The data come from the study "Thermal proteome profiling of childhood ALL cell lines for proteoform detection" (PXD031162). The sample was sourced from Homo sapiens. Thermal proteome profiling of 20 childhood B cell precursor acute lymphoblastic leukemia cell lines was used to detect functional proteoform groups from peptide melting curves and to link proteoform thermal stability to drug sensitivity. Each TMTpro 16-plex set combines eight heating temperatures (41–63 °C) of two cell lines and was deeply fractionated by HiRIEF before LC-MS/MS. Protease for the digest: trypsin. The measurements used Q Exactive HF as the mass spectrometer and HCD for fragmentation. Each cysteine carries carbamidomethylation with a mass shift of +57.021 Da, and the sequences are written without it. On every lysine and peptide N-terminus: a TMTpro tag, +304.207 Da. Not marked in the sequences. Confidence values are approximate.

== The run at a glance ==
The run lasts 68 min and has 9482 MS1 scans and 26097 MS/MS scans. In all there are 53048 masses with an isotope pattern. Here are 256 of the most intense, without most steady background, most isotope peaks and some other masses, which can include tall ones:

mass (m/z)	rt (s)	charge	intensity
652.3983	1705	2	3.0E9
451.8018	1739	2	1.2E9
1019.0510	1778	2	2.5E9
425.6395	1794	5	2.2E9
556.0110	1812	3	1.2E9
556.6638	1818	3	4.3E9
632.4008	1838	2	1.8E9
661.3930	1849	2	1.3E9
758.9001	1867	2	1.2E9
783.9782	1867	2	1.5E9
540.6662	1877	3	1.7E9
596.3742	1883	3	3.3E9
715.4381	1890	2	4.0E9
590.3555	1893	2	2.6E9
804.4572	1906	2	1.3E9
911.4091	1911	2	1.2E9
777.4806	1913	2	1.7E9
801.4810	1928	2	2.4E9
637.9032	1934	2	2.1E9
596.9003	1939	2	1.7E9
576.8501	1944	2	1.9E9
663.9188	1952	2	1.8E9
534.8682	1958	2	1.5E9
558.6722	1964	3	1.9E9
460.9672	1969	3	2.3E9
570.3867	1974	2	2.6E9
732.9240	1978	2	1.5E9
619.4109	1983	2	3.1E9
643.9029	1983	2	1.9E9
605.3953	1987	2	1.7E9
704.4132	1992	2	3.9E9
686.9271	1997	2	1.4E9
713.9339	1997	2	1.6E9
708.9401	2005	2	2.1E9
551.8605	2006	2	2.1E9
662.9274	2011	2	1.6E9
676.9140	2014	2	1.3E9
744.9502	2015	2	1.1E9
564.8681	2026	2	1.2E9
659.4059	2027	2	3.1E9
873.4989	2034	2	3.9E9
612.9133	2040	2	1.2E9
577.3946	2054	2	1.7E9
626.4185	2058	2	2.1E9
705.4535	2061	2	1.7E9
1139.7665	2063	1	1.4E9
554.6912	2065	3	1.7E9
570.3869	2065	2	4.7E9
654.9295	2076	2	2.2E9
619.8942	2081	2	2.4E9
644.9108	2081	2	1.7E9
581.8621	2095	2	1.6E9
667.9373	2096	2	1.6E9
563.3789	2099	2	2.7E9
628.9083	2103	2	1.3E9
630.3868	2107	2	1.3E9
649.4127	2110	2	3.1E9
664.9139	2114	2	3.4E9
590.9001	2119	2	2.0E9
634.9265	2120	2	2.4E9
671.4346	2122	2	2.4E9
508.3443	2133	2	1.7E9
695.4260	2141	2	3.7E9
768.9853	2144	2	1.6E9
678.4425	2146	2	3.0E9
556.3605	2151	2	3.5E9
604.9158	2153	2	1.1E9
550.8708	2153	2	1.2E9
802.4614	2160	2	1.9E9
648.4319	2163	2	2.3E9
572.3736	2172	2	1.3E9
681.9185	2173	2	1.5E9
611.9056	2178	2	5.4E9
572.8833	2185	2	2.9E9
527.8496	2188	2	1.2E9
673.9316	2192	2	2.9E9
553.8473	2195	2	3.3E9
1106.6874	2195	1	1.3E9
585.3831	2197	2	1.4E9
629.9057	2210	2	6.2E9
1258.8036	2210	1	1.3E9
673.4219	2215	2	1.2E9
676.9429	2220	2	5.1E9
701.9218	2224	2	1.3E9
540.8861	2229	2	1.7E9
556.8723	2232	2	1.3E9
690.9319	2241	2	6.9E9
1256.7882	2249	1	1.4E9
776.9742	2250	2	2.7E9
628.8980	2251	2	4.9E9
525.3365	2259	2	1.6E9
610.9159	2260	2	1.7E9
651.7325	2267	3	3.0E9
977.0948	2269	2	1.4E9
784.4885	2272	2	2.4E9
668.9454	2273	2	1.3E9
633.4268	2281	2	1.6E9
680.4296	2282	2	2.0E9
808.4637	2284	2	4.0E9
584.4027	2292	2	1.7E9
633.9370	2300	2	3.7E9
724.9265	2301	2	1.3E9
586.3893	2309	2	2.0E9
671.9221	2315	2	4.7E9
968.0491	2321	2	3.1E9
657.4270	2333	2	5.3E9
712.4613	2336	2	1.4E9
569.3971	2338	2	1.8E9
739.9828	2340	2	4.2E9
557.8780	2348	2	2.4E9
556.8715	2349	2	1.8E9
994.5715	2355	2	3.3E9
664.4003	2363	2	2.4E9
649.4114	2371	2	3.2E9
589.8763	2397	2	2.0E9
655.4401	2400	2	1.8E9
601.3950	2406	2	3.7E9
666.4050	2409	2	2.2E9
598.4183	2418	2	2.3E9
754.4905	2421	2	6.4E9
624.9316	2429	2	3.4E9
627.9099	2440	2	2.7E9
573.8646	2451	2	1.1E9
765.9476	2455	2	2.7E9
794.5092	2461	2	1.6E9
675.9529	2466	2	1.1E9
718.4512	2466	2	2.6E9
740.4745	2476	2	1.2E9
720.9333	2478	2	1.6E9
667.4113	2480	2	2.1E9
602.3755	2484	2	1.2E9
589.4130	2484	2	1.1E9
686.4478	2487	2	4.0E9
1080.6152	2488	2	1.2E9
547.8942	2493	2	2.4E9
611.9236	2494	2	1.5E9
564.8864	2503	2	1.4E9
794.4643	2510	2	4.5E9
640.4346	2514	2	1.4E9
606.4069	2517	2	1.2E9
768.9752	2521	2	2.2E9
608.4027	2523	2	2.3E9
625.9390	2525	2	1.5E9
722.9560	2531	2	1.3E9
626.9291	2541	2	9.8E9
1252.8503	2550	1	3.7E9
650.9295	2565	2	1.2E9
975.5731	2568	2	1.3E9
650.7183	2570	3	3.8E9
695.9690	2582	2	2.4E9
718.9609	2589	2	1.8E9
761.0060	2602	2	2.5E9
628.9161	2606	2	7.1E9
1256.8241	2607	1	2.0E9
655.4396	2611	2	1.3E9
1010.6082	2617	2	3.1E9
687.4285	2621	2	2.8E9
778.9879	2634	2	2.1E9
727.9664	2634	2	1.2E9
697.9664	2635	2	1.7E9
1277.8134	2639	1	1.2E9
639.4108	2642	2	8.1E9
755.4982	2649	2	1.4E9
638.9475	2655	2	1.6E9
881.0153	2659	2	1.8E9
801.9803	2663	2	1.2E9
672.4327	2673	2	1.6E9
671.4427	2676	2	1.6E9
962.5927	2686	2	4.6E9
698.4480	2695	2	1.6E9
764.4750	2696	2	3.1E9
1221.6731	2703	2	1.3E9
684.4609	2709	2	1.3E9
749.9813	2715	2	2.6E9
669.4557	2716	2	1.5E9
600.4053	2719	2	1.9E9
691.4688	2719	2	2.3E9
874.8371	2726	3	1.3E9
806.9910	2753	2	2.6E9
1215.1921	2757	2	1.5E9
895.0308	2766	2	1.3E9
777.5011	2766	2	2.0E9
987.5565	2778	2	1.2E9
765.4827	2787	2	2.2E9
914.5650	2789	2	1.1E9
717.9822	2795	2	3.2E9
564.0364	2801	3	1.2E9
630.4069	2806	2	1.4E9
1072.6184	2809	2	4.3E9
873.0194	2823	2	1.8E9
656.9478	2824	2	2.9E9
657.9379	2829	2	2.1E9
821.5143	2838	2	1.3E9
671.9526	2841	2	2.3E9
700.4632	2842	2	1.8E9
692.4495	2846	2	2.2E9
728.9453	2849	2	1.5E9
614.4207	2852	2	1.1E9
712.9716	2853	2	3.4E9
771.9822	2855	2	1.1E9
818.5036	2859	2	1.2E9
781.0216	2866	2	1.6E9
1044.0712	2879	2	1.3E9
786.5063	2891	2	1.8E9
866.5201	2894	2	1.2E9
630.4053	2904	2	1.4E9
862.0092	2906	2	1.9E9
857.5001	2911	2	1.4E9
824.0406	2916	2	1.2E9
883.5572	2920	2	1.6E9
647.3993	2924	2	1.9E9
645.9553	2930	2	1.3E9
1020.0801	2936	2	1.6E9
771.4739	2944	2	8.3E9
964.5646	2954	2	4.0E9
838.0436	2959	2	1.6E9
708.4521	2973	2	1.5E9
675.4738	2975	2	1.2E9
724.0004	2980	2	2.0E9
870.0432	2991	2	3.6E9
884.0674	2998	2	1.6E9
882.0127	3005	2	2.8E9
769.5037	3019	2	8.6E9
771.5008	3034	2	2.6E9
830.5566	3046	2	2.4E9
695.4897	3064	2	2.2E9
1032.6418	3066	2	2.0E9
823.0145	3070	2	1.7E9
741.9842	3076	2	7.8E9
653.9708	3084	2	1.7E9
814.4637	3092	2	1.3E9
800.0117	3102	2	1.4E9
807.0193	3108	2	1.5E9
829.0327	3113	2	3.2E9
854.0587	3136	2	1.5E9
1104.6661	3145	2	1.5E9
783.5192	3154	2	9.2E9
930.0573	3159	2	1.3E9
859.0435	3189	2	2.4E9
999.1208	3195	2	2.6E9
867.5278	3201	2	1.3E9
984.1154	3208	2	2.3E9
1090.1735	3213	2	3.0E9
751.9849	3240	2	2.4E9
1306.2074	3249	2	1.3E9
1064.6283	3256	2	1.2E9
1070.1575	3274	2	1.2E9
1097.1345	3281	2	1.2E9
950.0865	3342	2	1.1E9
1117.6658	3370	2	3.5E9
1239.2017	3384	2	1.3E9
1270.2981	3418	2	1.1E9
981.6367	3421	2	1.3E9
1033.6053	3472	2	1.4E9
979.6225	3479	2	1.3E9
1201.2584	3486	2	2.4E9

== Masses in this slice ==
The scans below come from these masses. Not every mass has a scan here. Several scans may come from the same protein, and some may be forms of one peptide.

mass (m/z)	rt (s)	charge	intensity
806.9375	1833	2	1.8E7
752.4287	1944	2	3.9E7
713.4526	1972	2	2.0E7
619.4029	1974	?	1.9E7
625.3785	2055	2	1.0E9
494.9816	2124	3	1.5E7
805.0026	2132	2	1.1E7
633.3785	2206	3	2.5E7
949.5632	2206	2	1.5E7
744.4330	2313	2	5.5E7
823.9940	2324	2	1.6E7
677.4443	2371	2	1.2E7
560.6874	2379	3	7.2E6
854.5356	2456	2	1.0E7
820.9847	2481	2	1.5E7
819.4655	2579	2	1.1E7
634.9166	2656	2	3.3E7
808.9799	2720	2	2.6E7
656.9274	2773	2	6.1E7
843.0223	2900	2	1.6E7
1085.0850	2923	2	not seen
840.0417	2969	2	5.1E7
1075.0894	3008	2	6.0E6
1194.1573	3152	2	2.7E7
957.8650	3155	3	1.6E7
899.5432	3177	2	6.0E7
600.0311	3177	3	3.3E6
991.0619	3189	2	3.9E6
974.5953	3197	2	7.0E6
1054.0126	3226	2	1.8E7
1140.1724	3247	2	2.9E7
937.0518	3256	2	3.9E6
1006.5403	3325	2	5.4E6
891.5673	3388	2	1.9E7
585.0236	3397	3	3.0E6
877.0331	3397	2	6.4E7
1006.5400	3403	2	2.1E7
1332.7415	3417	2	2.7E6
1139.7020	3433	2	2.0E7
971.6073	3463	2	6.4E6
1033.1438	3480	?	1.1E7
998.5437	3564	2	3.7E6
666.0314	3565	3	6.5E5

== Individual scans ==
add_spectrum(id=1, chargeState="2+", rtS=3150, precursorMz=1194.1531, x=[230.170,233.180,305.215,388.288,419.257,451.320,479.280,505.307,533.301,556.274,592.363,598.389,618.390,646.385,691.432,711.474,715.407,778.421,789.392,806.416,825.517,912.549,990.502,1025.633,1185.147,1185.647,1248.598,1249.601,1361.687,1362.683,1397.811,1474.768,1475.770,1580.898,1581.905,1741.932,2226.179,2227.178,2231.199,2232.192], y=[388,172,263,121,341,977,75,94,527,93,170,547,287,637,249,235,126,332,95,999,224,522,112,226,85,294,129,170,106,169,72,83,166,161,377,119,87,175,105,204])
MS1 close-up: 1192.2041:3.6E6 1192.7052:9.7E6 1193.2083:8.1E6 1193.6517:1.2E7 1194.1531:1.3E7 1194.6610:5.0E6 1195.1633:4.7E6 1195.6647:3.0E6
Top candidate: NNLCPSGSNIISNLFK as its M+1 isotope (confidence 0.60) or NNLCPSGSN[Deamidated]IISNLFK (confidence 0.25)
Fragment ions for the leading candidate: 305.22 -> intact tag | 419.26 -> b(1) | 451.32 -> y(1) | 505.31 -> a(2) | 533.30 -> b(2) | 556.27 -> int. PSGSNI | 598.39 -> y(2) | 618.39 -> a(3) | 646.39 -> b(3) | 711.47 -> y(3) | 778.42 -> a(4) | 789.39 -> b(4)-NH3 | 806.42 -> b(4) | 825.52 -> y(4) | 912.55 -> y(5) | 990.50 -> b(6) | 1025.63 -> y(6) | 1185.15 -> precursor-NH3++ | 1185.65 -> precursor-NH3++ isotope | 1248.60 -> b(9) | 1249.60 -> b(9) isotope | 1361.69 -> b(10) | 1362.68 -> b(10) isotope | 1474.77 -> b(11) | 1475.77 -> b(11) isotope | 1580.90 -> y(12) | 1581.91 -> y(12) isotope

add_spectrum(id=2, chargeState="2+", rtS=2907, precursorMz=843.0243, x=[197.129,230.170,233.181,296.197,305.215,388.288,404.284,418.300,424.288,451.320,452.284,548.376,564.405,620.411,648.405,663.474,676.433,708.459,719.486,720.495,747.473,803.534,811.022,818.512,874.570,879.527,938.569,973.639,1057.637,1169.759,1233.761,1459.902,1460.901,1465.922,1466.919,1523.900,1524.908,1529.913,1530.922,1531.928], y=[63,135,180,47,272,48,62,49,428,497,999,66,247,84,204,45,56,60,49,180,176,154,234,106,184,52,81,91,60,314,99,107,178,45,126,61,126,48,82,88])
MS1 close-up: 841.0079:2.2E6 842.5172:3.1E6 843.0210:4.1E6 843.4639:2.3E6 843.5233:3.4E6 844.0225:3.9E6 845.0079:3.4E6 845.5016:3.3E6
Top candidate: FPVVAM[Oxidation]GVLK (confidence 0.99)
Fragment ions: 197.13 -> int. PV | 296.20 -> int. PVV | 305.22 -> intact tag | 424.29 -> a(1) | 451.32 -> y(1) | 452.28 -> b(1) | 564.41 -> y(2) | 620.41 -> a(3) | 648.41 -> b(3) | 663.47 -> y(3) | 720.50 -> y(4) | 747.47 -> b(4) | 803.53 -> y(5)-CH4SO | 811.02 -> precursor-CH4SO++ | 818.51 -> b(5) | 874.57 -> y(6)-CH4SO | 938.57 -> y(6) | 973.64 -> y(7)-CH4SO | 1057.64 -> b(8)-CH4SO | 1169.76 -> y(9)-CH4SO | 1233.76 -> y(9)

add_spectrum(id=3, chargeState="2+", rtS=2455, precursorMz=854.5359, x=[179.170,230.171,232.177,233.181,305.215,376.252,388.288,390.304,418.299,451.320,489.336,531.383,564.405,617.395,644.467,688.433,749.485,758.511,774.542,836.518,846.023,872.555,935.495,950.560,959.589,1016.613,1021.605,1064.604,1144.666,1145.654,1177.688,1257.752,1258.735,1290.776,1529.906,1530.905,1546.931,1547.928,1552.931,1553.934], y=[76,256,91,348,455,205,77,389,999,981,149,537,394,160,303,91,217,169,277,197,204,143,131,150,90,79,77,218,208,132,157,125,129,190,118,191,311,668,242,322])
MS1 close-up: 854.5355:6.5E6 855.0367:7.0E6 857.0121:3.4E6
Top candidate: ILLNNSGQIK (confidence 0.99)
Fragment ions: 305.22 -> intact tag | 390.30 -> a(1) | 418.30 -> b(1) | 451.32 -> y(1) | 531.38 -> b(2) | 564.41 -> y(2) | 644.47 -> b(3) | 749.49 -> y(4) | 758.51 -> b(4) | 836.52 -> y(5) | 846.02 -> precursor-NH3++ | 872.56 -> b(5) | 950.56 -> y(6) | 959.59 -> b(6) | 1016.61 -> b(7) | 1064.60 -> y(7) | 1144.67 -> b(8) | 1177.69 -> y(8) | 1257.75 -> b(9) | 1290.78 -> y(9)

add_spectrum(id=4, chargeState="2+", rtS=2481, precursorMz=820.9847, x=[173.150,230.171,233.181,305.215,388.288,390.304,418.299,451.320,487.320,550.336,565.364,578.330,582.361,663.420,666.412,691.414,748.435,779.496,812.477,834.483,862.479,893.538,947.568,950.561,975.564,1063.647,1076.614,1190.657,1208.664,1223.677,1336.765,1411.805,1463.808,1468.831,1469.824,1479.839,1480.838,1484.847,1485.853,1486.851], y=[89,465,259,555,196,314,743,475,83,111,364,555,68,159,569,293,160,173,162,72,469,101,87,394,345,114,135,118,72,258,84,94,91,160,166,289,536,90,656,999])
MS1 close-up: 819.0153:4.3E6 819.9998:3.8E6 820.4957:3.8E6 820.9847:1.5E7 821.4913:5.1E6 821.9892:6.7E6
Top candidate: LCIGNITNK (confidence 0.99)
Fragment ions: 305.22 -> intact tag | 390.30 -> a(1) | 418.30 -> b(1) | 451.32 -> y(1) | 550.34 -> a(2) | 565.36 -> y(2) | 578.33 -> b(2) | 663.42 -> a(3) | 666.41 -> y(3) | 691.41 -> b(3) | 748.44 -> b(4) | 779.50 -> y(4) | 812.48 -> precursor-NH3++ | 834.48 -> a(5) | 862.48 -> b(5) | 893.54 -> y(5) | 947.57 -> a(6) | 950.56 -> y(6) | 975.56 -> b(6) | 1063.65 -> y(7) | 1076.61 -> b(7) | 1190.66 -> b(8) | 1223.68 -> y(8)

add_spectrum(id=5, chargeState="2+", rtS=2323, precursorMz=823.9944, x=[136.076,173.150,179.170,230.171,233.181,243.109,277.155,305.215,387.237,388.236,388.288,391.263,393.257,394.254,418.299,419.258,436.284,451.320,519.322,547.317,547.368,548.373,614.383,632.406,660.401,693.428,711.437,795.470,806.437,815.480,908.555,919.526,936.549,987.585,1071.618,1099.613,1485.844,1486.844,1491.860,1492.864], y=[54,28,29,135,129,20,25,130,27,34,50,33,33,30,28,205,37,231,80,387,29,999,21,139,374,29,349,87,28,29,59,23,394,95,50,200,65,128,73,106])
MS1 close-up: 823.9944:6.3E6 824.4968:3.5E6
Top candidate: NQIYIYPK (confidence 0.98)
Fragment ions: 136.08 -> immonium Y | 277.16 -> int. IY | 305.22 -> intact tag | 391.26 -> a(1) | 419.26 -> b(1) | 451.32 -> y(1) | 519.32 -> a(2) | 547.32 -> b(2) | 548.37 -> y(2) | 632.41 -> a(3) | 660.40 -> b(3) | 693.43 -> y(3)-H2O | 711.44 -> y(3) | 806.44 -> b(4)-NH3 | 815.48 -> precursor-NH3++ | 908.56 -> a(5) | 919.53 -> b(5)-NH3 | 936.55 -> b(5) | 987.59 -> y(5) | 1071.62 -> a(6) | 1099.61 -> b(6)

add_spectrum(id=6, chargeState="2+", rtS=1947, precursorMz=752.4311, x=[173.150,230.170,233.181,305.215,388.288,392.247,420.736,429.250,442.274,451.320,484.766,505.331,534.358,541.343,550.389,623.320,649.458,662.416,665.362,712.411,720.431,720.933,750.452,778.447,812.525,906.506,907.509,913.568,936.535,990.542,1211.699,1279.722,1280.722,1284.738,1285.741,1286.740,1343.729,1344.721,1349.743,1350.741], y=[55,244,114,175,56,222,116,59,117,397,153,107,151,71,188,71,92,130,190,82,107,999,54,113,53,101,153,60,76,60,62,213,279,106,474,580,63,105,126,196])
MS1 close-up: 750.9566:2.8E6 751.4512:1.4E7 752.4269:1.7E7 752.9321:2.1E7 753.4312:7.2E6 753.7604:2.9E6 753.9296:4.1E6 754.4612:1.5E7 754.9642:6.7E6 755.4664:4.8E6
Top candidate: SLCIQM[Oxidation]K (confidence 0.98)
Fragment ions: 305.22 -> intact tag | 392.25 -> b(1) | 451.32 -> y(1) | 505.33 -> b(2) | 534.36 -> y(2)-CH4SO | 662.42 -> y(3)-CH4SO | 665.36 -> b(3) | 720.43 -> precursor-CH4SO++ | 750.45 -> a(4) | 778.45 -> b(4) | 906.51 -> b(5)

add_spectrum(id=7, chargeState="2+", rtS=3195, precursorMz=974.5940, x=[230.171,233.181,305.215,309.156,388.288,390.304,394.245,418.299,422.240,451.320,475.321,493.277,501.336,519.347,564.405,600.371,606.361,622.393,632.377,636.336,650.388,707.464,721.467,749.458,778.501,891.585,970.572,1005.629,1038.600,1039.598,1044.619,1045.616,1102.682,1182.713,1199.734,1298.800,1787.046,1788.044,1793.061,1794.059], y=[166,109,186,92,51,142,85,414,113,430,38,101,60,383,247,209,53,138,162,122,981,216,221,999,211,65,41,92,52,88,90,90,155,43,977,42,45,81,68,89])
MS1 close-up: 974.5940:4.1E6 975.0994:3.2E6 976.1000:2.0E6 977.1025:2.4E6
Top candidate: LTMVPPNIAE[Methyl]LK (confidence 0.90)
Fragment ions: 305.22 -> intact tag | 309.16 -> int. PPN | 390.30 -> a(1) | 418.30 -> b(1) | 422.24 -> int. PPNI | 451.32 -> y(1) | 493.28 -> int. PPNIA | 501.34 -> b(2)-H2O | 519.35 -> b(2) | 564.41 -> y(2) | 600.37 -> y(8)++ | 622.39 -> a(3) | 632.38 -> b(3)-H2O | 636.34 -> int. PPNIAE[Methyl] | 650.39 -> b(3) | 707.46 -> y(3) | 721.47 -> a(4) | 749.46 -> b(4) | 778.50 -> y(4) | 891.59 -> y(5) | 1005.63 -> y(6) | 1039.60 -> b(7)-H2O | 1102.68 -> y(7) | 1182.71 -> y(8)-NH3 | 1199.73 -> y(8) | 1298.80 -> y(9)

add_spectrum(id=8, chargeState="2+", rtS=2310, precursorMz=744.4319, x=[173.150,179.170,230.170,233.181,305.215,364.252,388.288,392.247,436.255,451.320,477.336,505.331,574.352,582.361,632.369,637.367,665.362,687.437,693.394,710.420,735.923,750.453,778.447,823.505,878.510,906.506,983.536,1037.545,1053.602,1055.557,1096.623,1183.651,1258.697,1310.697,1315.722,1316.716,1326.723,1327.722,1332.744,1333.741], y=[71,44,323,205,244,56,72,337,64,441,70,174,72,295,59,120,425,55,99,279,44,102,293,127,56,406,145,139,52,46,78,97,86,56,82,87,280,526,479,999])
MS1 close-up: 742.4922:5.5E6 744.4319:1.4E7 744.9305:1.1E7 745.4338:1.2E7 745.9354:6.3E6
Relative to scan 6, the neutral mass is about 16.00 Da lighter. The peaks in common include scan 6's b(1), b(2), b(3), b(4), b(5) and y(1).
Top candidate: SLCIQMK (confidence 0.99)
Fragment ions: 305.22 -> intact tag | 364.25 -> a(1) | 392.25 -> b(1) | 451.32 -> y(1) | 477.34 -> a(2) | 505.33 -> b(2) | 582.36 -> y(2) | 637.37 -> a(3) | 665.36 -> b(3) | 693.39 -> y(3)-NH3 | 710.42 -> y(3) | 735.92 -> precursor-NH3++ | 750.45 -> a(4) | 778.45 -> b(4) | 823.51 -> y(4) | 878.51 -> a(5) | 906.51 -> b(5) | 983.54 -> y(5) | 1037.55 -> b(6) | 1096.62 -> y(6)

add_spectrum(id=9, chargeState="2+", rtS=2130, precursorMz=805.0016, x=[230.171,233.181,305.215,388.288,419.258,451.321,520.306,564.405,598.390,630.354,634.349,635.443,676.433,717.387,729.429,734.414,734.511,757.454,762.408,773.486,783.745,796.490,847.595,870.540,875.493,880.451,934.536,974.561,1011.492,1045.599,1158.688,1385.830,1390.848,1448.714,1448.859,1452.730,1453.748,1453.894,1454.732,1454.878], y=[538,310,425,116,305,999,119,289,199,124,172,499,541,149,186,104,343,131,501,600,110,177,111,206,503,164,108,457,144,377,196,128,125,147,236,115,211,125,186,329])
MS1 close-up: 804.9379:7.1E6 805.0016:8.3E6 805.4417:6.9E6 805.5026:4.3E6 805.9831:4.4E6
Top candidate: NTNQIVAIK (confidence 0.99)
Fragment ions: 305.22 -> intact tag | 419.26 -> b(1) | 451.32 -> y(1) | 520.31 -> b(2) | 564.41 -> y(2) | 634.35 -> b(3) | 635.44 -> y(3) | 734.41 -> a(4) | 734.51 -> y(4) | 762.41 -> b(4) | 796.49 -> precursor-NH3++ | 847.60 -> y(5) | 875.49 -> b(5) | 974.56 -> b(6) | 1045.60 -> b(7) | 1158.69 -> b(8)

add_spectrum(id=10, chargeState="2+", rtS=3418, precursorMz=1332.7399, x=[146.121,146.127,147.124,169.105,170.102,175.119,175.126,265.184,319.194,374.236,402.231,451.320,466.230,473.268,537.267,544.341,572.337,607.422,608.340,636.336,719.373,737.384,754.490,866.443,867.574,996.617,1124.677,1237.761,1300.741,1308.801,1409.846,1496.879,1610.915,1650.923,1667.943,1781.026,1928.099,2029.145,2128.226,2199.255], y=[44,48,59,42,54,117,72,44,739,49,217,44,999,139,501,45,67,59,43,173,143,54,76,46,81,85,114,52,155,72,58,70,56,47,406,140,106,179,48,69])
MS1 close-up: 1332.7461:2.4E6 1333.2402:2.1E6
Top candidate: unassigned

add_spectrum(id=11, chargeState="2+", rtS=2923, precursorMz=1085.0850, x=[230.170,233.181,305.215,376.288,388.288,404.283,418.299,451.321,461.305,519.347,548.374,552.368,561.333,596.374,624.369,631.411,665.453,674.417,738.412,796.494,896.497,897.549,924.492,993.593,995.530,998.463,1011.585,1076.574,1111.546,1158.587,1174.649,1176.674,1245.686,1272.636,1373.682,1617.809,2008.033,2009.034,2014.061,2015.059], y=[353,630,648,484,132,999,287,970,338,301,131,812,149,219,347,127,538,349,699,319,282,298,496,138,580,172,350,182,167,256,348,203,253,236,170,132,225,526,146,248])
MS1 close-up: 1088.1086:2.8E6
Top candidate: VGYNWAYNTMLTK (confidence 0.99)
Fragment ions: 305.22 -> intact tag | 376.29 -> a(1) | 404.28 -> b(1) | 451.32 -> y(1) | 461.31 -> b(2) | 552.37 -> y(2) | 596.37 -> a(3) | 624.37 -> b(3) | 665.45 -> y(3) | 738.41 -> b(4) | 796.49 -> y(4) | 896.50 -> a(5) | 897.55 -> y(5) | 924.49 -> b(5) | 995.53 -> b(6) | 1011.59 -> y(6) | 1076.57 -> precursor-NH3++ | 1158.59 -> b(7) | 1174.65 -> y(7) | 1245.69 -> y(8) | 1272.64 -> b(8) | 1373.68 -> b(9) | 1617.81 -> b(11)

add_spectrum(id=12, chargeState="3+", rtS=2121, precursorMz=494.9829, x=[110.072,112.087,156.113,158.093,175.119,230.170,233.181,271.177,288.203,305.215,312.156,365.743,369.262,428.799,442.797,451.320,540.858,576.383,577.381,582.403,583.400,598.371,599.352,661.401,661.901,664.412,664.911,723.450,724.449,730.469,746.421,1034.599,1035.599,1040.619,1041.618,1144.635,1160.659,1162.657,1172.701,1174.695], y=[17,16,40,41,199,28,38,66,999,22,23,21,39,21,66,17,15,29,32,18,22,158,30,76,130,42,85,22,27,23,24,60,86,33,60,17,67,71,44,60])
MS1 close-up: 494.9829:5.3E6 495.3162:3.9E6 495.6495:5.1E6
Top candidate: KFPVDLR (confidence 0.98)
Fragment ions: 112.09 -> immonium R-NH3 | 158.09 -> y(1)-NH3 | 175.12 -> y(1) | 271.18 -> y(2)-NH3 | 288.20 -> y(2) | 305.22 -> intact tag | 312.16 -> int. PVD | 369.26 -> b(1)++ | 442.80 -> b(2)++ | 540.86 -> b(4)++ | 598.37 -> b(5)++ | 599.35 -> y(5) | 746.42 -> y(6)

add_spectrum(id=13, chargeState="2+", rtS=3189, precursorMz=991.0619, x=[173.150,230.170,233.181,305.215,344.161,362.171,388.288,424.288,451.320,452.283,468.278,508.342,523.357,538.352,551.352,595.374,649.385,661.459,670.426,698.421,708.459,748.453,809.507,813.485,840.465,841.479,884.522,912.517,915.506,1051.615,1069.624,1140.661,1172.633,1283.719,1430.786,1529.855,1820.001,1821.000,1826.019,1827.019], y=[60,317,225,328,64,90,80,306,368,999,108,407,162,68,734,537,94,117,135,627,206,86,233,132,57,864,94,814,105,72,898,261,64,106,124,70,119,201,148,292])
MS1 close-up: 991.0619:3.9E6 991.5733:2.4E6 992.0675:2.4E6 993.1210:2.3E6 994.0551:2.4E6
Top candidate: FVFETPFTLSGK (confidence 0.85)
Fragment ions: 305.22 -> intact tag | 424.29 -> a(1) | 451.32 -> y(1) | 452.28 -> b(1) | 508.34 -> y(2) | 523.36 -> a(2) | 551.35 -> b(2) | 595.37 -> y(3) | 670.43 -> a(3) | 698.42 -> b(3) | 708.46 -> y(4) | 809.51 -> y(5) | 1172.63 -> b(7) | 1283.72 -> y(9) | 1430.79 -> y(10) | 1529.86 -> y(11)

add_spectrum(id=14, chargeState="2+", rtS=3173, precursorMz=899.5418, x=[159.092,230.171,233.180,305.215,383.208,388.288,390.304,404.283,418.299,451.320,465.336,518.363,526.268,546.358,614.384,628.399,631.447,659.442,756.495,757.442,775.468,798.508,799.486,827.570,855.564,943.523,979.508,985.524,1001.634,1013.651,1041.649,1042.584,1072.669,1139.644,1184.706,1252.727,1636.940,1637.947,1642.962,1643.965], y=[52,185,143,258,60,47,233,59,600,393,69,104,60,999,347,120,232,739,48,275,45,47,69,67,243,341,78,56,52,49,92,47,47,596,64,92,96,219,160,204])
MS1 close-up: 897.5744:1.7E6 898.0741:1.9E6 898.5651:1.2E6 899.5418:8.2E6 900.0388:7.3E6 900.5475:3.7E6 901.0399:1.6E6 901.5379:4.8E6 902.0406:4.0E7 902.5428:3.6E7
Top candidate: LQLPVWE[Methyl]YK (confidence 0.90)
Fragment ions: 159.09 -> immonium W | 305.22 -> intact tag | 383.21 -> int. PVW | 390.30 -> a(1) | 418.30 -> b(1) | 451.32 -> y(1) | 518.36 -> a(2) | 526.27 -> int. PVWE[Methyl] | 546.36 -> b(2) | 614.38 -> y(2) | 631.45 -> a(3) | 659.44 -> b(3) | 756.50 -> b(4) | 757.44 -> y(3) | 827.57 -> a(5) | 855.56 -> b(5) | 943.52 -> y(4) | 1013.65 -> a(6) | 1041.65 -> b(6) | 1042.58 -> y(5) | 1139.64 -> y(6) | 1184.71 -> b(7) | 1252.73 -> y(7)

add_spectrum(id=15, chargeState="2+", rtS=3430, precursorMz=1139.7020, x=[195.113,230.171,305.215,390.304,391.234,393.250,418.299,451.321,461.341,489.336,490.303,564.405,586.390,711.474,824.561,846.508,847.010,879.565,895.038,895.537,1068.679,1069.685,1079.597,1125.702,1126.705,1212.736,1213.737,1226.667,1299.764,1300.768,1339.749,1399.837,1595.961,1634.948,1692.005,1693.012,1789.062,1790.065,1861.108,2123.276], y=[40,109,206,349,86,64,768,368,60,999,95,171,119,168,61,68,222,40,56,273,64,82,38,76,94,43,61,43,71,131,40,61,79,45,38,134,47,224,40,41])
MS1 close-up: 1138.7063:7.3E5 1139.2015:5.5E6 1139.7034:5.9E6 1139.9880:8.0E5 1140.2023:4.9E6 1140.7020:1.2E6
Top candidate: IAPPPVVSSGPFLFIK as its M+1 isotope (confidence 0.99)
Fragment ions: 195.11 -> int. PP | 305.22 -> intact tag | 390.30 -> a(1) | 391.23 -> int. PPPV | 393.25 -> int. PPVV | 418.30 -> b(1) | 451.32 -> y(1) | 461.34 -> a(2) | 489.34 -> b(2) | 490.30 -> int. PPPVV | 564.41 -> y(2) | 586.39 -> b(3) | 711.47 -> y(3) | 824.56 -> y(4) | 846.51 -> y(13)++ | 847.01 -> y(13)++ isotope | 879.57 -> b(6) | 895.04 -> y(14)++ | 895.54 -> y(14)++ isotope | 1068.68 -> y(6) | 1069.69 -> y(6) isotope | 1125.70 -> y(7) | 1126.71 -> y(7) isotope | 1212.74 -> y(8) | 1213.74 -> y(8) isotope | 1299.76 -> y(9) | 1300.77 -> y(9) isotope | 1692.01 -> y(13) | 1693.01 -> y(13) isotope | 1789.06 -> y(14) | 1790.07 -> y(14) isotope

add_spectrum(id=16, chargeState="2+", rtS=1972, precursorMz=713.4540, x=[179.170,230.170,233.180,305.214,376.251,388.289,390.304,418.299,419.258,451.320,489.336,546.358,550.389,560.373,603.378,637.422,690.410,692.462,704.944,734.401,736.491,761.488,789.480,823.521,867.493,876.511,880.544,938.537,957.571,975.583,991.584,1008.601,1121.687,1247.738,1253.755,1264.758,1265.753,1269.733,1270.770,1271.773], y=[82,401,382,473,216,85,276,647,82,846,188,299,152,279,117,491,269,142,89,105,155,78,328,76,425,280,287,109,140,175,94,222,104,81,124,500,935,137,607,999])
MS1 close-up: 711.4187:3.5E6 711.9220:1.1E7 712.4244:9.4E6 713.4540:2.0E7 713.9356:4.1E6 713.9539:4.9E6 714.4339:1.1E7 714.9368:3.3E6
Top candidate: LQGSVSVK (confidence 0.99)
Fragment ions: 305.21 -> intact tag | 390.30 -> a(1) | 418.30 -> b(1) | 451.32 -> y(1) | 546.36 -> b(2) | 550.39 -> y(2) | 603.38 -> b(3) | 637.42 -> y(3) | 690.41 -> b(4) | 704.94 -> precursor-NH3++ | 736.49 -> y(4) | 761.49 -> a(5) | 789.48 -> b(5) | 823.52 -> y(5) | 876.51 -> b(6) | 880.54 -> y(6) | 957.57 -> b(7)-H2O | 975.58 -> b(7) | 991.58 -> y(7)-NH3 | 1008.60 -> y(7)

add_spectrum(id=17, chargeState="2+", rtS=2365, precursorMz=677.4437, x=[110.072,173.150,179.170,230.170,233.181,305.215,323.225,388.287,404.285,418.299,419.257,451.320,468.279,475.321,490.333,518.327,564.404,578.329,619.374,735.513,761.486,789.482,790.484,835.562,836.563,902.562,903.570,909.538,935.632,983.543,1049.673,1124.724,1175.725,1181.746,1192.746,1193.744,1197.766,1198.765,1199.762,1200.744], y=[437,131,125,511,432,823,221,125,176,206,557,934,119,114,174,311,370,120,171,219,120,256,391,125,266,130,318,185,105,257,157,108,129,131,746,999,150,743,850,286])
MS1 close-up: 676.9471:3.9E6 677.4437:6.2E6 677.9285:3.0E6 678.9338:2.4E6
Top candidate: NVTGLLK as its M+1 isotope (confidence 0.98)
Fragment ions: 305.22 -> intact tag | 419.26 -> b(1) | 451.32 -> y(1) | 490.33 -> a(2) | 518.33 -> b(2) | 564.40 -> y(2) | 619.37 -> b(3) | 761.49 -> a(5) | 789.48 -> b(5) | 790.48 -> b(5) isotope | 835.56 -> y(5) | 836.56 -> y(5) isotope | 902.56 -> b(6) | 903.57 -> b(6) isotope

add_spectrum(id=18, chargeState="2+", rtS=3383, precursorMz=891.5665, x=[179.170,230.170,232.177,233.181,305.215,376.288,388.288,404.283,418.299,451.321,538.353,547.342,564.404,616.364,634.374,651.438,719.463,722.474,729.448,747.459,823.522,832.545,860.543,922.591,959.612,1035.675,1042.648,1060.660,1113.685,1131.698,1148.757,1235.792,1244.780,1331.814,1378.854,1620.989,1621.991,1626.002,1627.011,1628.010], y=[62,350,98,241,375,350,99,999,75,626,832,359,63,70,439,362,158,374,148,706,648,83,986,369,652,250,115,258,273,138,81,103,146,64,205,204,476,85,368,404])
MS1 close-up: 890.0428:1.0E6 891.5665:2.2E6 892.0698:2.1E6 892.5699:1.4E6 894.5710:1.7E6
Top candidate: VE[Methyl]SLLVTAISK (confidence 0.90)
Fragment ions: 305.22 -> intact tag | 376.29 -> a(1) | 404.28 -> b(1) | 451.32 -> y(1) | 538.35 -> y(2) | 547.34 -> b(2) | 616.36 -> b(3)-H2O | 634.37 -> b(3) | 651.44 -> y(3) | 719.46 -> a(4) | 722.47 -> y(4) | 729.45 -> b(4)-H2O | 747.46 -> b(4) | 823.52 -> y(5) | 832.55 -> a(5) | 860.54 -> b(5) | 922.59 -> y(6) | 959.61 -> b(6) | 1035.68 -> y(7) | 1042.65 -> b(7)-H2O | 1060.66 -> b(7) | 1113.69 -> b(8)-H2O | 1131.70 -> b(8) | 1148.76 -> y(8) | 1235.79 -> y(9) | 1244.78 -> b(9) | 1331.81 -> b(10) | 1378.85 -> y(10)

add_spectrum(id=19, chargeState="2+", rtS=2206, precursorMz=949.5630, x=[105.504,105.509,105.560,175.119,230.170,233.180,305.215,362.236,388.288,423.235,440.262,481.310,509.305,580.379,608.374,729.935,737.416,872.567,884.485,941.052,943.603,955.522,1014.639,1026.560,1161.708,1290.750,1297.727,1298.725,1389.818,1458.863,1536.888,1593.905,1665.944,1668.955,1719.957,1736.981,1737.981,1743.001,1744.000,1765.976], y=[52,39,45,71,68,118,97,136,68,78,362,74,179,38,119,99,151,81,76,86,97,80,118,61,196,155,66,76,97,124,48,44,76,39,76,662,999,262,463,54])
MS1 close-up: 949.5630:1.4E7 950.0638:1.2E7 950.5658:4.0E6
Top candidate: GFVEFAAKPPAR (confidence 0.99)
Fragment ions: 175.12 -> y(1) | 305.22 -> intact tag | 362.24 -> b(1) | 423.24 -> y(4)-NH3 | 440.26 -> y(4) | 481.31 -> a(2) | 509.31 -> b(2) | 580.38 -> a(3) | 608.37 -> b(3) | 729.94 -> b(8)++ | 737.42 -> b(4) | 872.57 -> y(5) | 884.49 -> b(5) | 941.05 -> precursor-NH3++ | 943.60 -> y(6) | 955.52 -> b(6) | 1014.64 -> y(7) | 1026.56 -> b(7) | 1161.71 -> y(8) | 1290.75 -> y(9) | 1389.82 -> y(10) | 1458.86 -> b(8) | 1536.89 -> y(11)

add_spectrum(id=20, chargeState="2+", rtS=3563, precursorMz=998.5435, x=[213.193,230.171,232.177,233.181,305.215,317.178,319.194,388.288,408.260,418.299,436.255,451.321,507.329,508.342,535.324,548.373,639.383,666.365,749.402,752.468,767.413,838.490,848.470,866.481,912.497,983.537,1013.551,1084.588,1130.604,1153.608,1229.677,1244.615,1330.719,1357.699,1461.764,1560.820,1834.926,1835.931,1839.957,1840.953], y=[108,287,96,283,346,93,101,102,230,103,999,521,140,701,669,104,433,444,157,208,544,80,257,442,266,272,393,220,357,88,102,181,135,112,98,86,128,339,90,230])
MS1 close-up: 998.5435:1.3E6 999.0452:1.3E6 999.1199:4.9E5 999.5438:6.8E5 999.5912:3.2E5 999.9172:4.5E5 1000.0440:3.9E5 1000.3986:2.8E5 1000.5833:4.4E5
Top candidate: MVMTVFACLMGK (confidence 0.99)
Fragment ions: 305.22 -> intact tag | 408.26 -> a(1) | 436.26 -> b(1) | 451.32 -> y(1) | 507.33 -> a(2) | 508.34 -> y(2) | 535.32 -> b(2) | 639.38 -> y(3) | 666.37 -> b(3) | 749.40 -> b(4)-H2O | 752.47 -> y(4) | 767.41 -> b(4) | 838.49 -> a(5) | 848.47 -> b(5)-H2O | 866.48 -> b(5) | 912.50 -> y(5) | 983.54 -> y(6) | 1013.55 -> b(6) | 1084.59 -> b(7) | 1130.60 -> y(7) | 1229.68 -> y(8) | 1244.62 -> b(8) | 1330.72 -> y(9) | 1357.70 -> b(9) | 1461.76 -> y(10) | 1560.82 -> y(11)

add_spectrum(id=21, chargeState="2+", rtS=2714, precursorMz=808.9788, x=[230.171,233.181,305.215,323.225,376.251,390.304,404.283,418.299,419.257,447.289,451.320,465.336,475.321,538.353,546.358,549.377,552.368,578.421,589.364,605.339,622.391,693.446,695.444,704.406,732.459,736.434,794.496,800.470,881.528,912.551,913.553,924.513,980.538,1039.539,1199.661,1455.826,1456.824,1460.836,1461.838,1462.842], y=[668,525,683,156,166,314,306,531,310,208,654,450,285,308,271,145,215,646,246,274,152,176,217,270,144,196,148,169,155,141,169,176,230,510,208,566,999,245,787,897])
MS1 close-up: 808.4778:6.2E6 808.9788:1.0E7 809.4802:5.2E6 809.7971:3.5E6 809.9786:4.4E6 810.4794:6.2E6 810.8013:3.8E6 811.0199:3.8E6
Top candidate: no reliable match

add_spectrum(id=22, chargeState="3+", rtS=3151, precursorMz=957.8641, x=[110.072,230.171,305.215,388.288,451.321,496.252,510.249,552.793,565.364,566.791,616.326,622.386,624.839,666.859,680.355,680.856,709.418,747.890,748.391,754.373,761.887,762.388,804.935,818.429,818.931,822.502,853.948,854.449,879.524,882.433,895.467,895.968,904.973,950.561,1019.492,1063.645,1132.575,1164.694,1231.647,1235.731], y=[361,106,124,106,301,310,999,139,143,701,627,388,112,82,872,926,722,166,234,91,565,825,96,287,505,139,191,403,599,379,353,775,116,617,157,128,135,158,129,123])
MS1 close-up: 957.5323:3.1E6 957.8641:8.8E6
Top candidate: TTSCQHLVQYLATIAGISGNK as its M+1 isotope (confidence 0.99)
Fragment ions: 110.07 -> immonium H | 305.22 -> intact tag | 451.32 -> y(1) | 510.25 -> b(6)++ | 565.36 -> y(2) | 566.79 -> b(7)++ | 616.33 -> b(8)++ | 622.39 -> y(3) | 680.36 -> b(9)++ | 680.86 -> b(9)++ isotope | 709.42 -> y(4) | 754.37 -> b(4) | 761.89 -> b(10)++ | 762.39 -> b(10)++ isotope | 818.43 -> b(11)++ | 818.93 -> b(11)++ isotope | 822.50 -> y(5) | 853.95 -> b(12)++ | 854.45 -> b(12)++ isotope | 879.52 -> y(6) | 882.43 -> b(5) | 895.47 -> b(13)-H2O++ | 895.97 -> b(13)-H2O++ isotope | 950.56 -> y(7) | 1019.49 -> b(6) | 1063.65 -> y(8) | 1132.58 -> b(7) | 1164.69 -> y(9) | 1231.65 -> b(8) | 1235.73 -> y(10)

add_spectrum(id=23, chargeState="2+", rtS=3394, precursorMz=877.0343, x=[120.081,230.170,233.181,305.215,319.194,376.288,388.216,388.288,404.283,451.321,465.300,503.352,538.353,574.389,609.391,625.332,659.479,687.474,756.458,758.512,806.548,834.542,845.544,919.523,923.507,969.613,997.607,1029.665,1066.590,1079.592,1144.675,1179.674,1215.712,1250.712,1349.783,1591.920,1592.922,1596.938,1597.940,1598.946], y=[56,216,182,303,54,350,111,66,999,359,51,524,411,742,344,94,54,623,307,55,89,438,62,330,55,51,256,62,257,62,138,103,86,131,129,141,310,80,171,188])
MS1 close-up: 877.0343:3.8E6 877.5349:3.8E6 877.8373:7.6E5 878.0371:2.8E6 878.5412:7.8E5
Top candidate: VVALFYFASK (confidence 0.99)
Fragment ions: 120.08 -> immonium F | 305.22 -> intact tag | 376.29 -> a(1) | 404.28 -> b(1) | 451.32 -> y(1) | 503.35 -> b(2) | 538.35 -> y(2) | 574.39 -> b(3) | 609.39 -> y(3) | 659.48 -> a(4) | 687.47 -> b(4) | 756.46 -> y(4) | 806.55 -> a(5) | 834.54 -> b(5) | 919.52 -> y(5) | 969.61 -> a(6) | 997.61 -> b(6) | 1066.59 -> y(6) | 1144.68 -> b(7) | 1179.67 -> y(7) | 1215.71 -> b(8) | 1250.71 -> y(8) | 1349.78 -> y(9)

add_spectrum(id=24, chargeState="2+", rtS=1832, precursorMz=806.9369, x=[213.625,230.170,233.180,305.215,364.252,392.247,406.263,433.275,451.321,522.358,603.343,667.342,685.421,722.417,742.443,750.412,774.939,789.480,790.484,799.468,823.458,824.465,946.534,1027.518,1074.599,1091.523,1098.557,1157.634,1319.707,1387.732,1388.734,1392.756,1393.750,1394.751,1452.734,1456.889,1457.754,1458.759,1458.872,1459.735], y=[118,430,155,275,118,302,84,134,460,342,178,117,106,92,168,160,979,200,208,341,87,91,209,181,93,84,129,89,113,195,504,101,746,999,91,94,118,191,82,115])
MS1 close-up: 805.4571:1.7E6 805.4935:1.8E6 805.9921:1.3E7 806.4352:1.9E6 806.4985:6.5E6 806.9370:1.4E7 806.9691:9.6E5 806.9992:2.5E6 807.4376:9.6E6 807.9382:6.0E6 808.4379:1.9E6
Top candidate: SM[Oxidation]QFGGYAK (confidence 0.99)
Fragment ions: 305.22 -> intact tag | 364.25 -> a(1) | 392.25 -> b(1) | 451.32 -> y(1) | 522.36 -> y(2) | 603.34 -> b(3)-CH4SO | 667.34 -> b(3) | 685.42 -> y(3) | 742.44 -> y(4) | 750.41 -> b(4)-CH4SO | 774.94 -> precursor-CH4SO++ | 799.47 -> y(5) | 946.53 -> y(6) | 1027.52 -> b(7)-CH4SO | 1074.60 -> y(7) | 1091.52 -> b(7) | 1098.56 -> b(8)-CH4SO | 1157.63 -> y(8)-CH4SO

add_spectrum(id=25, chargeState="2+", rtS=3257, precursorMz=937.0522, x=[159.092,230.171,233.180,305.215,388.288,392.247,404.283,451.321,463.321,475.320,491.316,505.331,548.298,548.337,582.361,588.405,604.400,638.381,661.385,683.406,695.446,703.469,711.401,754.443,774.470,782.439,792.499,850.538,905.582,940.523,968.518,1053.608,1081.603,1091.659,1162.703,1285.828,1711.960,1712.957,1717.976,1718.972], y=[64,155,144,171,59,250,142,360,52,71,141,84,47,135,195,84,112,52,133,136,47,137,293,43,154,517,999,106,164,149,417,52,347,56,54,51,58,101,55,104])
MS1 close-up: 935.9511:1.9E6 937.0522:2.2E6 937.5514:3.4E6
Top candidate: SVGYAWLPLMK (confidence 0.99)
Fragment ions: 159.09 -> immonium W | 305.22 -> intact tag | 392.25 -> b(1) | 451.32 -> y(1) | 463.32 -> a(2) | 491.32 -> b(2) | 548.34 -> b(3) | 582.36 -> y(2) | 683.41 -> a(4) | 695.45 -> y(3) | 711.40 -> b(4) | 754.44 -> a(5) | 782.44 -> b(5) | 792.50 -> y(4) | 905.58 -> y(5) | 940.52 -> a(6) | 968.52 -> b(6) | 1053.61 -> a(7) | 1081.60 -> b(7) | 1091.66 -> y(6) | 1162.70 -> y(7)

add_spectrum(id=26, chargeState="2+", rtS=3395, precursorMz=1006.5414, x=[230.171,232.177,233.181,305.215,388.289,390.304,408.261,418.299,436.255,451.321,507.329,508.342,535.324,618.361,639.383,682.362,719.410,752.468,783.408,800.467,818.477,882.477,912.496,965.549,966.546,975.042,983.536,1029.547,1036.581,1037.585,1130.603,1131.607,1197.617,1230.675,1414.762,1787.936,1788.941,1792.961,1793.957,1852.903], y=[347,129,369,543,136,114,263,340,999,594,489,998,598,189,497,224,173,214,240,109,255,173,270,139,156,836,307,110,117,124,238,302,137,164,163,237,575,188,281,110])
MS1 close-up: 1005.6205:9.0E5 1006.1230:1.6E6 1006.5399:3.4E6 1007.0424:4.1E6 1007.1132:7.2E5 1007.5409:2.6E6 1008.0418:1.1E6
Relative to scan 20, this peptide measures about 16.00 Da heavier. The peaks in common include scan 20's b(2), y(1), y(2), y(3), y(4), y(5), y(6) and y(7). Shifted by that mass: scan 20's b(3) to 682.36, b(4) to 783.41, b(5) to 882.48, b(6) to 1029.55.
Top candidate: MVM[Oxidation]TVFACLMGK (confidence 0.99)
Fragment ions: 305.22 -> intact tag | 408.26 -> a(1) | 436.26 -> b(1) | 451.32 -> y(1) | 507.33 -> a(2) | 508.34 -> y(2) | 535.32 -> b(2) | 618.36 -> b(3)-CH4SO | 639.38 -> y(3) | 682.36 -> b(3) | 719.41 -> b(4)-CH4SO | 752.47 -> y(4) | 783.41 -> b(4) | 818.48 -> b(5)-CH4SO | 882.48 -> b(5) | 912.50 -> y(5) | 965.55 -> b(6)-CH4SO | 966.55 -> b(6)-CH4SO isotope | 983.54 -> y(6) | 1029.55 -> b(6) | 1036.58 -> b(7)-CH4SO | 1037.59 -> b(7)-CH4SO isotope | 1130.60 -> y(7) | 1131.61 -> y(7) isotope

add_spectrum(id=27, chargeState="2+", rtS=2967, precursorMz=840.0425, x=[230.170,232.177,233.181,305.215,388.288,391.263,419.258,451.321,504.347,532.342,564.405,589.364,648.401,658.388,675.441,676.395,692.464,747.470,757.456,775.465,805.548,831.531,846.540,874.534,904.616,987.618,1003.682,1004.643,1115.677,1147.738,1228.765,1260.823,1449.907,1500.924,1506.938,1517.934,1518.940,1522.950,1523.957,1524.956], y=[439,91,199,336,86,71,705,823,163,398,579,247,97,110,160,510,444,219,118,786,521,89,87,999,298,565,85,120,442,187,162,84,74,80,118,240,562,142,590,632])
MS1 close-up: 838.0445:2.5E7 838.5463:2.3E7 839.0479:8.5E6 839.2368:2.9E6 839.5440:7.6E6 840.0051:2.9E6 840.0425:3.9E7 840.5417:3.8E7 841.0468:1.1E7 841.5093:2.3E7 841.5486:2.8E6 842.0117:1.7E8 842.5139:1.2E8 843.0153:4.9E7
Top candidate: NLGSVVLQLK (confidence 0.99)
Fragment ions: 305.22 -> intact tag | 391.26 -> a(1) | 419.26 -> b(1) | 451.32 -> y(1) | 504.35 -> a(2) | 532.34 -> b(2) | 564.41 -> y(2) | 589.36 -> b(3) | 648.40 -> a(4) | 658.39 -> b(4)-H2O | 675.44 -> y(3)-NH3 | 676.40 -> b(4) | 692.46 -> y(3) | 747.47 -> a(5) | 757.46 -> b(5)-H2O | 775.47 -> b(5) | 805.55 -> y(4) | 831.53 -> precursor-NH3++ | 846.54 -> a(6) | 874.53 -> b(6) | 904.62 -> y(5) | 987.62 -> b(7) | 1003.68 -> y(6) | 1115.68 -> b(8) | 1147.74 -> y(8) | 1228.77 -> b(9) | 1260.82 -> y(9)

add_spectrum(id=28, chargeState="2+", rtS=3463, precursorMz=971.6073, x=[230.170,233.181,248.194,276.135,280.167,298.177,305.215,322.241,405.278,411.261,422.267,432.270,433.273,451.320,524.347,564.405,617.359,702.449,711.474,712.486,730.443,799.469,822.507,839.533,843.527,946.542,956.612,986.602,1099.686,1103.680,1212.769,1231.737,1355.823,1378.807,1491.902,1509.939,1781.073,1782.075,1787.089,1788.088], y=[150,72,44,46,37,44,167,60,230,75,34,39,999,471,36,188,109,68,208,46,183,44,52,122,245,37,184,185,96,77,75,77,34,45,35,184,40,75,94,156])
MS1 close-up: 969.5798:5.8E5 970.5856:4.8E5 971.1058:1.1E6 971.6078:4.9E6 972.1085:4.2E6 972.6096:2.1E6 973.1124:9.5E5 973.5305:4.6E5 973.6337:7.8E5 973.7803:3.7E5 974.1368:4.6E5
Top candidate: QPSILLFQFIK (confidence 0.99)
Fragment ions: 276.14 -> int. FQ | 280.17 -> int. PSI-H2O | 298.18 -> int. PSI | 305.22 -> intact tag | 405.28 -> a(1) | 411.26 -> int. PSIL | 433.27 -> b(1) | 451.32 -> y(1) | 524.35 -> int. PSILL | 564.41 -> y(2) | 617.36 -> b(3) | 702.45 -> a(4) | 711.47 -> y(3) | 730.44 -> b(4) | 822.51 -> y(4)-NH3 | 839.53 -> y(4) | 843.53 -> b(5) | 956.61 -> b(6) | 986.60 -> y(5) | 1099.69 -> y(6) | 1103.68 -> b(7) | 1212.77 -> y(7) | 1231.74 -> b(8) | 1378.81 -> b(9) | 1491.90 -> b(10) | 1509.94 -> y(10)

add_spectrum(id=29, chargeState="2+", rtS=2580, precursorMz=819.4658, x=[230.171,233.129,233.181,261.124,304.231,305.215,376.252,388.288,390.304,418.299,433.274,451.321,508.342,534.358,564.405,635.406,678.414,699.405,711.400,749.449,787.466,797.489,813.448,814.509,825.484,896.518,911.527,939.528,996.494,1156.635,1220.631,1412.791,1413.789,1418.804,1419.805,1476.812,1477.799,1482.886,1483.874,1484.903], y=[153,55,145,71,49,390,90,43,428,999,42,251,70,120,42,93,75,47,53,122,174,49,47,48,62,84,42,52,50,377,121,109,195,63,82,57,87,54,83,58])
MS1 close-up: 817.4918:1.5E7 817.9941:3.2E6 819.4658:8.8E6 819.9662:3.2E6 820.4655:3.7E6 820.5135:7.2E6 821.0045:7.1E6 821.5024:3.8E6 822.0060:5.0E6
Top candidate: LPYFNTM[Oxidation]K (confidence 0.99)
Fragment ions: 305.22 -> intact tag | 390.30 -> a(1) | 418.30 -> b(1) | 451.32 -> y(1) | 534.36 -> y(2)-CH4SO | 635.41 -> y(3)-CH4SO | 678.41 -> b(3) | 699.41 -> y(3) | 749.45 -> y(4)-CH4SO | 787.47 -> precursor-CH4SO++ | 797.49 -> a(4) | 813.45 -> y(4) | 825.48 -> b(4) | 896.52 -> y(5)-CH4SO | 911.53 -> a(5) | 939.53 -> b(5) | 1156.64 -> y(7)-CH4SO | 1220.63 -> y(7)

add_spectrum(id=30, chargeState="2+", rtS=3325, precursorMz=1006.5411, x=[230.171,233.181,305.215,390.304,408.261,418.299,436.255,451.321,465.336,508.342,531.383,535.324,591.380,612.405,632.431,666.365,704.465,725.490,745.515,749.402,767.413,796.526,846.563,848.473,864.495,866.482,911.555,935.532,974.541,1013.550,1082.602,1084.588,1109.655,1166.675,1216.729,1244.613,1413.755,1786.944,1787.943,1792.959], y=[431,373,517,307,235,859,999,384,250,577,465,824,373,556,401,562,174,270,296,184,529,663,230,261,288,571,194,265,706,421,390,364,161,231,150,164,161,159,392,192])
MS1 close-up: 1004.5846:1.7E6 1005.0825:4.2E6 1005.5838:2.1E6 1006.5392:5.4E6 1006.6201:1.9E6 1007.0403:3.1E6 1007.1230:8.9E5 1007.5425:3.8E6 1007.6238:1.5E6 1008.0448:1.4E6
Same precursor as scan 26. A modification may sit on another residue here, which would move the fragments between the two sites. The peaks in common include that scan's b(1), b(2), y(1) and y(2).
Top candidate: MVMTVFACLM[Oxidation]GK (confidence 0.99)
Fragment ions: 305.22 -> intact tag | 408.26 -> a(1) | 436.26 -> b(1) | 451.32 -> y(1) | 508.34 -> y(2) | 535.32 -> b(2) | 591.38 -> y(3)-CH4SO | 666.37 -> b(3) | 704.47 -> y(4)-CH4SO | 749.40 -> b(4)-H2O | 767.41 -> b(4) | 848.47 -> b(5)-H2O | 864.50 -> y(5)-CH4SO | 866.48 -> b(5) | 935.53 -> y(6)-CH4SO | 974.54 -> precursor-CH4SO++ | 1013.55 -> b(6) | 1082.60 -> y(7)-CH4SO | 1084.59 -> b(7) | 1244.61 -> b(8) | 1413.76 -> y(10)-CH4SO

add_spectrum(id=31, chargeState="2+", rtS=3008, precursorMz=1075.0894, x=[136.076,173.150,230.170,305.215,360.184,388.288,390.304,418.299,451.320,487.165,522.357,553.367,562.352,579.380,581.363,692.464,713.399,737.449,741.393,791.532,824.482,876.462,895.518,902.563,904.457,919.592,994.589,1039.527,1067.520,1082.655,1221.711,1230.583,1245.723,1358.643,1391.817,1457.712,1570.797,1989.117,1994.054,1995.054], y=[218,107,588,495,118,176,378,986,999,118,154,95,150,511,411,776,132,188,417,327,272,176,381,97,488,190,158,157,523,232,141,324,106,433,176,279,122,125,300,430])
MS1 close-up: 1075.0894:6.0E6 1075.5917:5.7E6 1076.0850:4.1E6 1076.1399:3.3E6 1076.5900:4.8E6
Top candidate: LYCYYYQVLQK (confidence 0.99)
Fragment ions: 136.08 -> immonium Y | 305.22 -> intact tag | 390.30 -> a(1) | 418.30 -> b(1) | 451.32 -> y(1) | 487.17 -> int. YCY | 553.37 -> a(2) | 562.35 -> y(2)-NH3 | 579.38 -> y(2) | 581.36 -> b(2) | 692.46 -> y(3) | 713.40 -> a(3) | 741.39 -> b(3) | 791.53 -> y(4) | 876.46 -> a(4) | 902.56 -> y(5)-NH3 | 904.46 -> b(4) | 919.59 -> y(5) | 1039.53 -> a(5) | 1067.52 -> b(5) | 1082.66 -> y(6) | 1230.58 -> b(6) | 1245.72 -> y(7) | 1358.64 -> b(7) | 1457.71 -> b(8) | 1570.80 -> b(9)

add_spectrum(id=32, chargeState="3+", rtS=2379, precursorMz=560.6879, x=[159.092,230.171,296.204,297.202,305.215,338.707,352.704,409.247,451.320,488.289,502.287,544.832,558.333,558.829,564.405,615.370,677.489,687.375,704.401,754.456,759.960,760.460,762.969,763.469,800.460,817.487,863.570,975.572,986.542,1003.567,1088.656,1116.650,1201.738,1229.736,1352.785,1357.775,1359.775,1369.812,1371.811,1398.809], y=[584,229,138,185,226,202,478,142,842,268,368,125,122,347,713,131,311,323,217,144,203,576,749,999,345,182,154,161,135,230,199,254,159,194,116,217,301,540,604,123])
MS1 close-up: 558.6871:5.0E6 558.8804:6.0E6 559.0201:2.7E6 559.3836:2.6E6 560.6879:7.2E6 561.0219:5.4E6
Top candidate: RNEIWLLK (confidence 0.99)
Fragment ions: 159.09 -> immonium W | 305.22 -> intact tag | 352.70 -> b(3)++ | 409.25 -> b(4)++ | 451.32 -> y(1) | 502.29 -> b(5)++ | 558.33 -> b(2)-NH3 | 558.83 -> b(6)++ | 564.41 -> y(2) | 615.37 -> b(7)++ | 677.49 -> y(3) | 687.38 -> b(3)-NH3 | 704.40 -> b(3) | 800.46 -> b(4)-NH3 | 817.49 -> b(4) | 863.57 -> y(4) | 975.57 -> a(5) | 986.54 -> b(5)-NH3 | 1003.57 -> b(5) | 1088.66 -> a(6) | 1116.65 -> b(6) | 1201.74 -> y(7)-H2O | 1229.74 -> b(7)

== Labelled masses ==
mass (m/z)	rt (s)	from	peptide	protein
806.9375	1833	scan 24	SM[Oxidation]QFGGYAK	HEBP1
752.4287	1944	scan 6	SLCIQM[Oxidation]K	MYO18A
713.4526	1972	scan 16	LQGSVSVK	DOCK10
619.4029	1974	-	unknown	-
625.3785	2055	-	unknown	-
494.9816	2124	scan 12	KFPVDLR	MYO18A
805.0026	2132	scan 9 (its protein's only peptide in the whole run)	NTNQIVAIK	CDK7 (rests on one peptide)
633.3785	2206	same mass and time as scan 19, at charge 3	GFVEFAAKPPAR	PSPC1
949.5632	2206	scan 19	GFVEFAAKPPAR	PSPC1
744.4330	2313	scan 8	SLCIQMK	MYO18A
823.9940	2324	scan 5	NQIYIYPK	DOCK10
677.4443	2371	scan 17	NVTGLLK as its M+1 isotope	DOCK10
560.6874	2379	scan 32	RNEIWLLK	HEBP1
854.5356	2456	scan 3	ILLNNSGQIK	CDK12
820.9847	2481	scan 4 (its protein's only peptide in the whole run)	LCIGNITNK	NECAP1 (rests on one peptide)
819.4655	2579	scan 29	LPYFNTM[Oxidation]K	CDK12 (or a close relative)
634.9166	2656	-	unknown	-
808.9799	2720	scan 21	unknown	-
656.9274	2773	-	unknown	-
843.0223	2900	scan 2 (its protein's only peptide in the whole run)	FPVVAM[Oxidation]GVLK	NELFCD (rests on one peptide)
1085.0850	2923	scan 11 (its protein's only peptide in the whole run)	VGYNWAYNTMLTK	DEPDC5 (rests on one peptide)
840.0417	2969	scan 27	NLGSVVLQLK	DHX15
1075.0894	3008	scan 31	LYCYYYQVLQK	POGLUT3
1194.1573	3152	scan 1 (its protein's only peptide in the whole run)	NNLCPSGSNIISNLFK as its M+1 isotope (uncertain)	CD81 (rests on one peptide)
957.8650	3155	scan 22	TTSCQHLVQYLATIAGISGNK as its M+1 isotope	MYO18A
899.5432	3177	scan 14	LQLPVWE[Methyl]YK	DHX15
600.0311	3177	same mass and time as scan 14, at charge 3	LQLPVWE[Methyl]YK	DHX15
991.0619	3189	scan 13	FVFETPFTLSGK	DOCK10
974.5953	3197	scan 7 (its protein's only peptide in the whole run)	LTMVPPNIAE[Methyl]LK	RSU1 (rests on one peptide)
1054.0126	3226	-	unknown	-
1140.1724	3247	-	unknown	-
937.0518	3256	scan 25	SVGYAWLPLMK	DOCK10
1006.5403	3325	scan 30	MVMTVFACLM[Oxidation]GK	LCP1 (or a close relative)
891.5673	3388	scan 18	VE[Methyl]SLLVTAISK	DHX15
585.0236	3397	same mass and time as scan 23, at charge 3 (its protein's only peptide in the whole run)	VVALFYFASK	BAX (rests on one peptide)
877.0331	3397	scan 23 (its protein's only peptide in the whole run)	VVALFYFASK	BAX (rests on one peptide)
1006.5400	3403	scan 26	MVM[Oxidation]TVFACLMGK	LCP1 (or a close relative)
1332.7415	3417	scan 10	unknown	-
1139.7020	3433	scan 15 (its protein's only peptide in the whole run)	IAPPPVVSSGPFLFIK as its M+1 isotope	NRP1 (rests on one peptide)
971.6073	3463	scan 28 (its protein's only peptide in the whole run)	QPSILLFQFIK	RIC1 (rests on one peptide)
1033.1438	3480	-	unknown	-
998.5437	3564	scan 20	MVMTVFACLMGK	LCP1 (or a close relative)
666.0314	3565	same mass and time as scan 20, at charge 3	MVMTVFACLMGK	LCP1 (or a close relative)

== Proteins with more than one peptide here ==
- Scans 3 and 29: 2 peptides of Cyclin-dependent kinase 12 (CDK12, Q9NYV4). These scans cover residues 865-874 and 966-973 of its 1490 residues. 1 of the peptides could also come from a close relative.
- Scans 5, 13, 16, 17 and 25: 5 peptides of Dedicator of cytokinesis protein 10 (DOCK10, Q96BY6). These scans cover residues 673-680, 786-796, 970-976, 1977-1988 and 2061-2068 of its 2186 residues.
- Scans 6, 8, 12 and 22: 3 peptides of Unconventional myosin-XVIIIa (MYO18A, Q92614). These scans cover residues 200-206, 505-525 and 1020-1026 of its 2054 residues.
- Scans 14, 18 and 27: 3 peptides of ATP-dependent RNA helicase DHX15 (DHX15, O43143). These scans cover residues 135-143, 453-463 and 506-515 of its 795 residues.
- Scans 24 and 32: 2 peptides of Heme-binding protein 1 (HEBP1, Q9NRV9). These scans cover residues 132-140 and 181-188 of its 189 residues.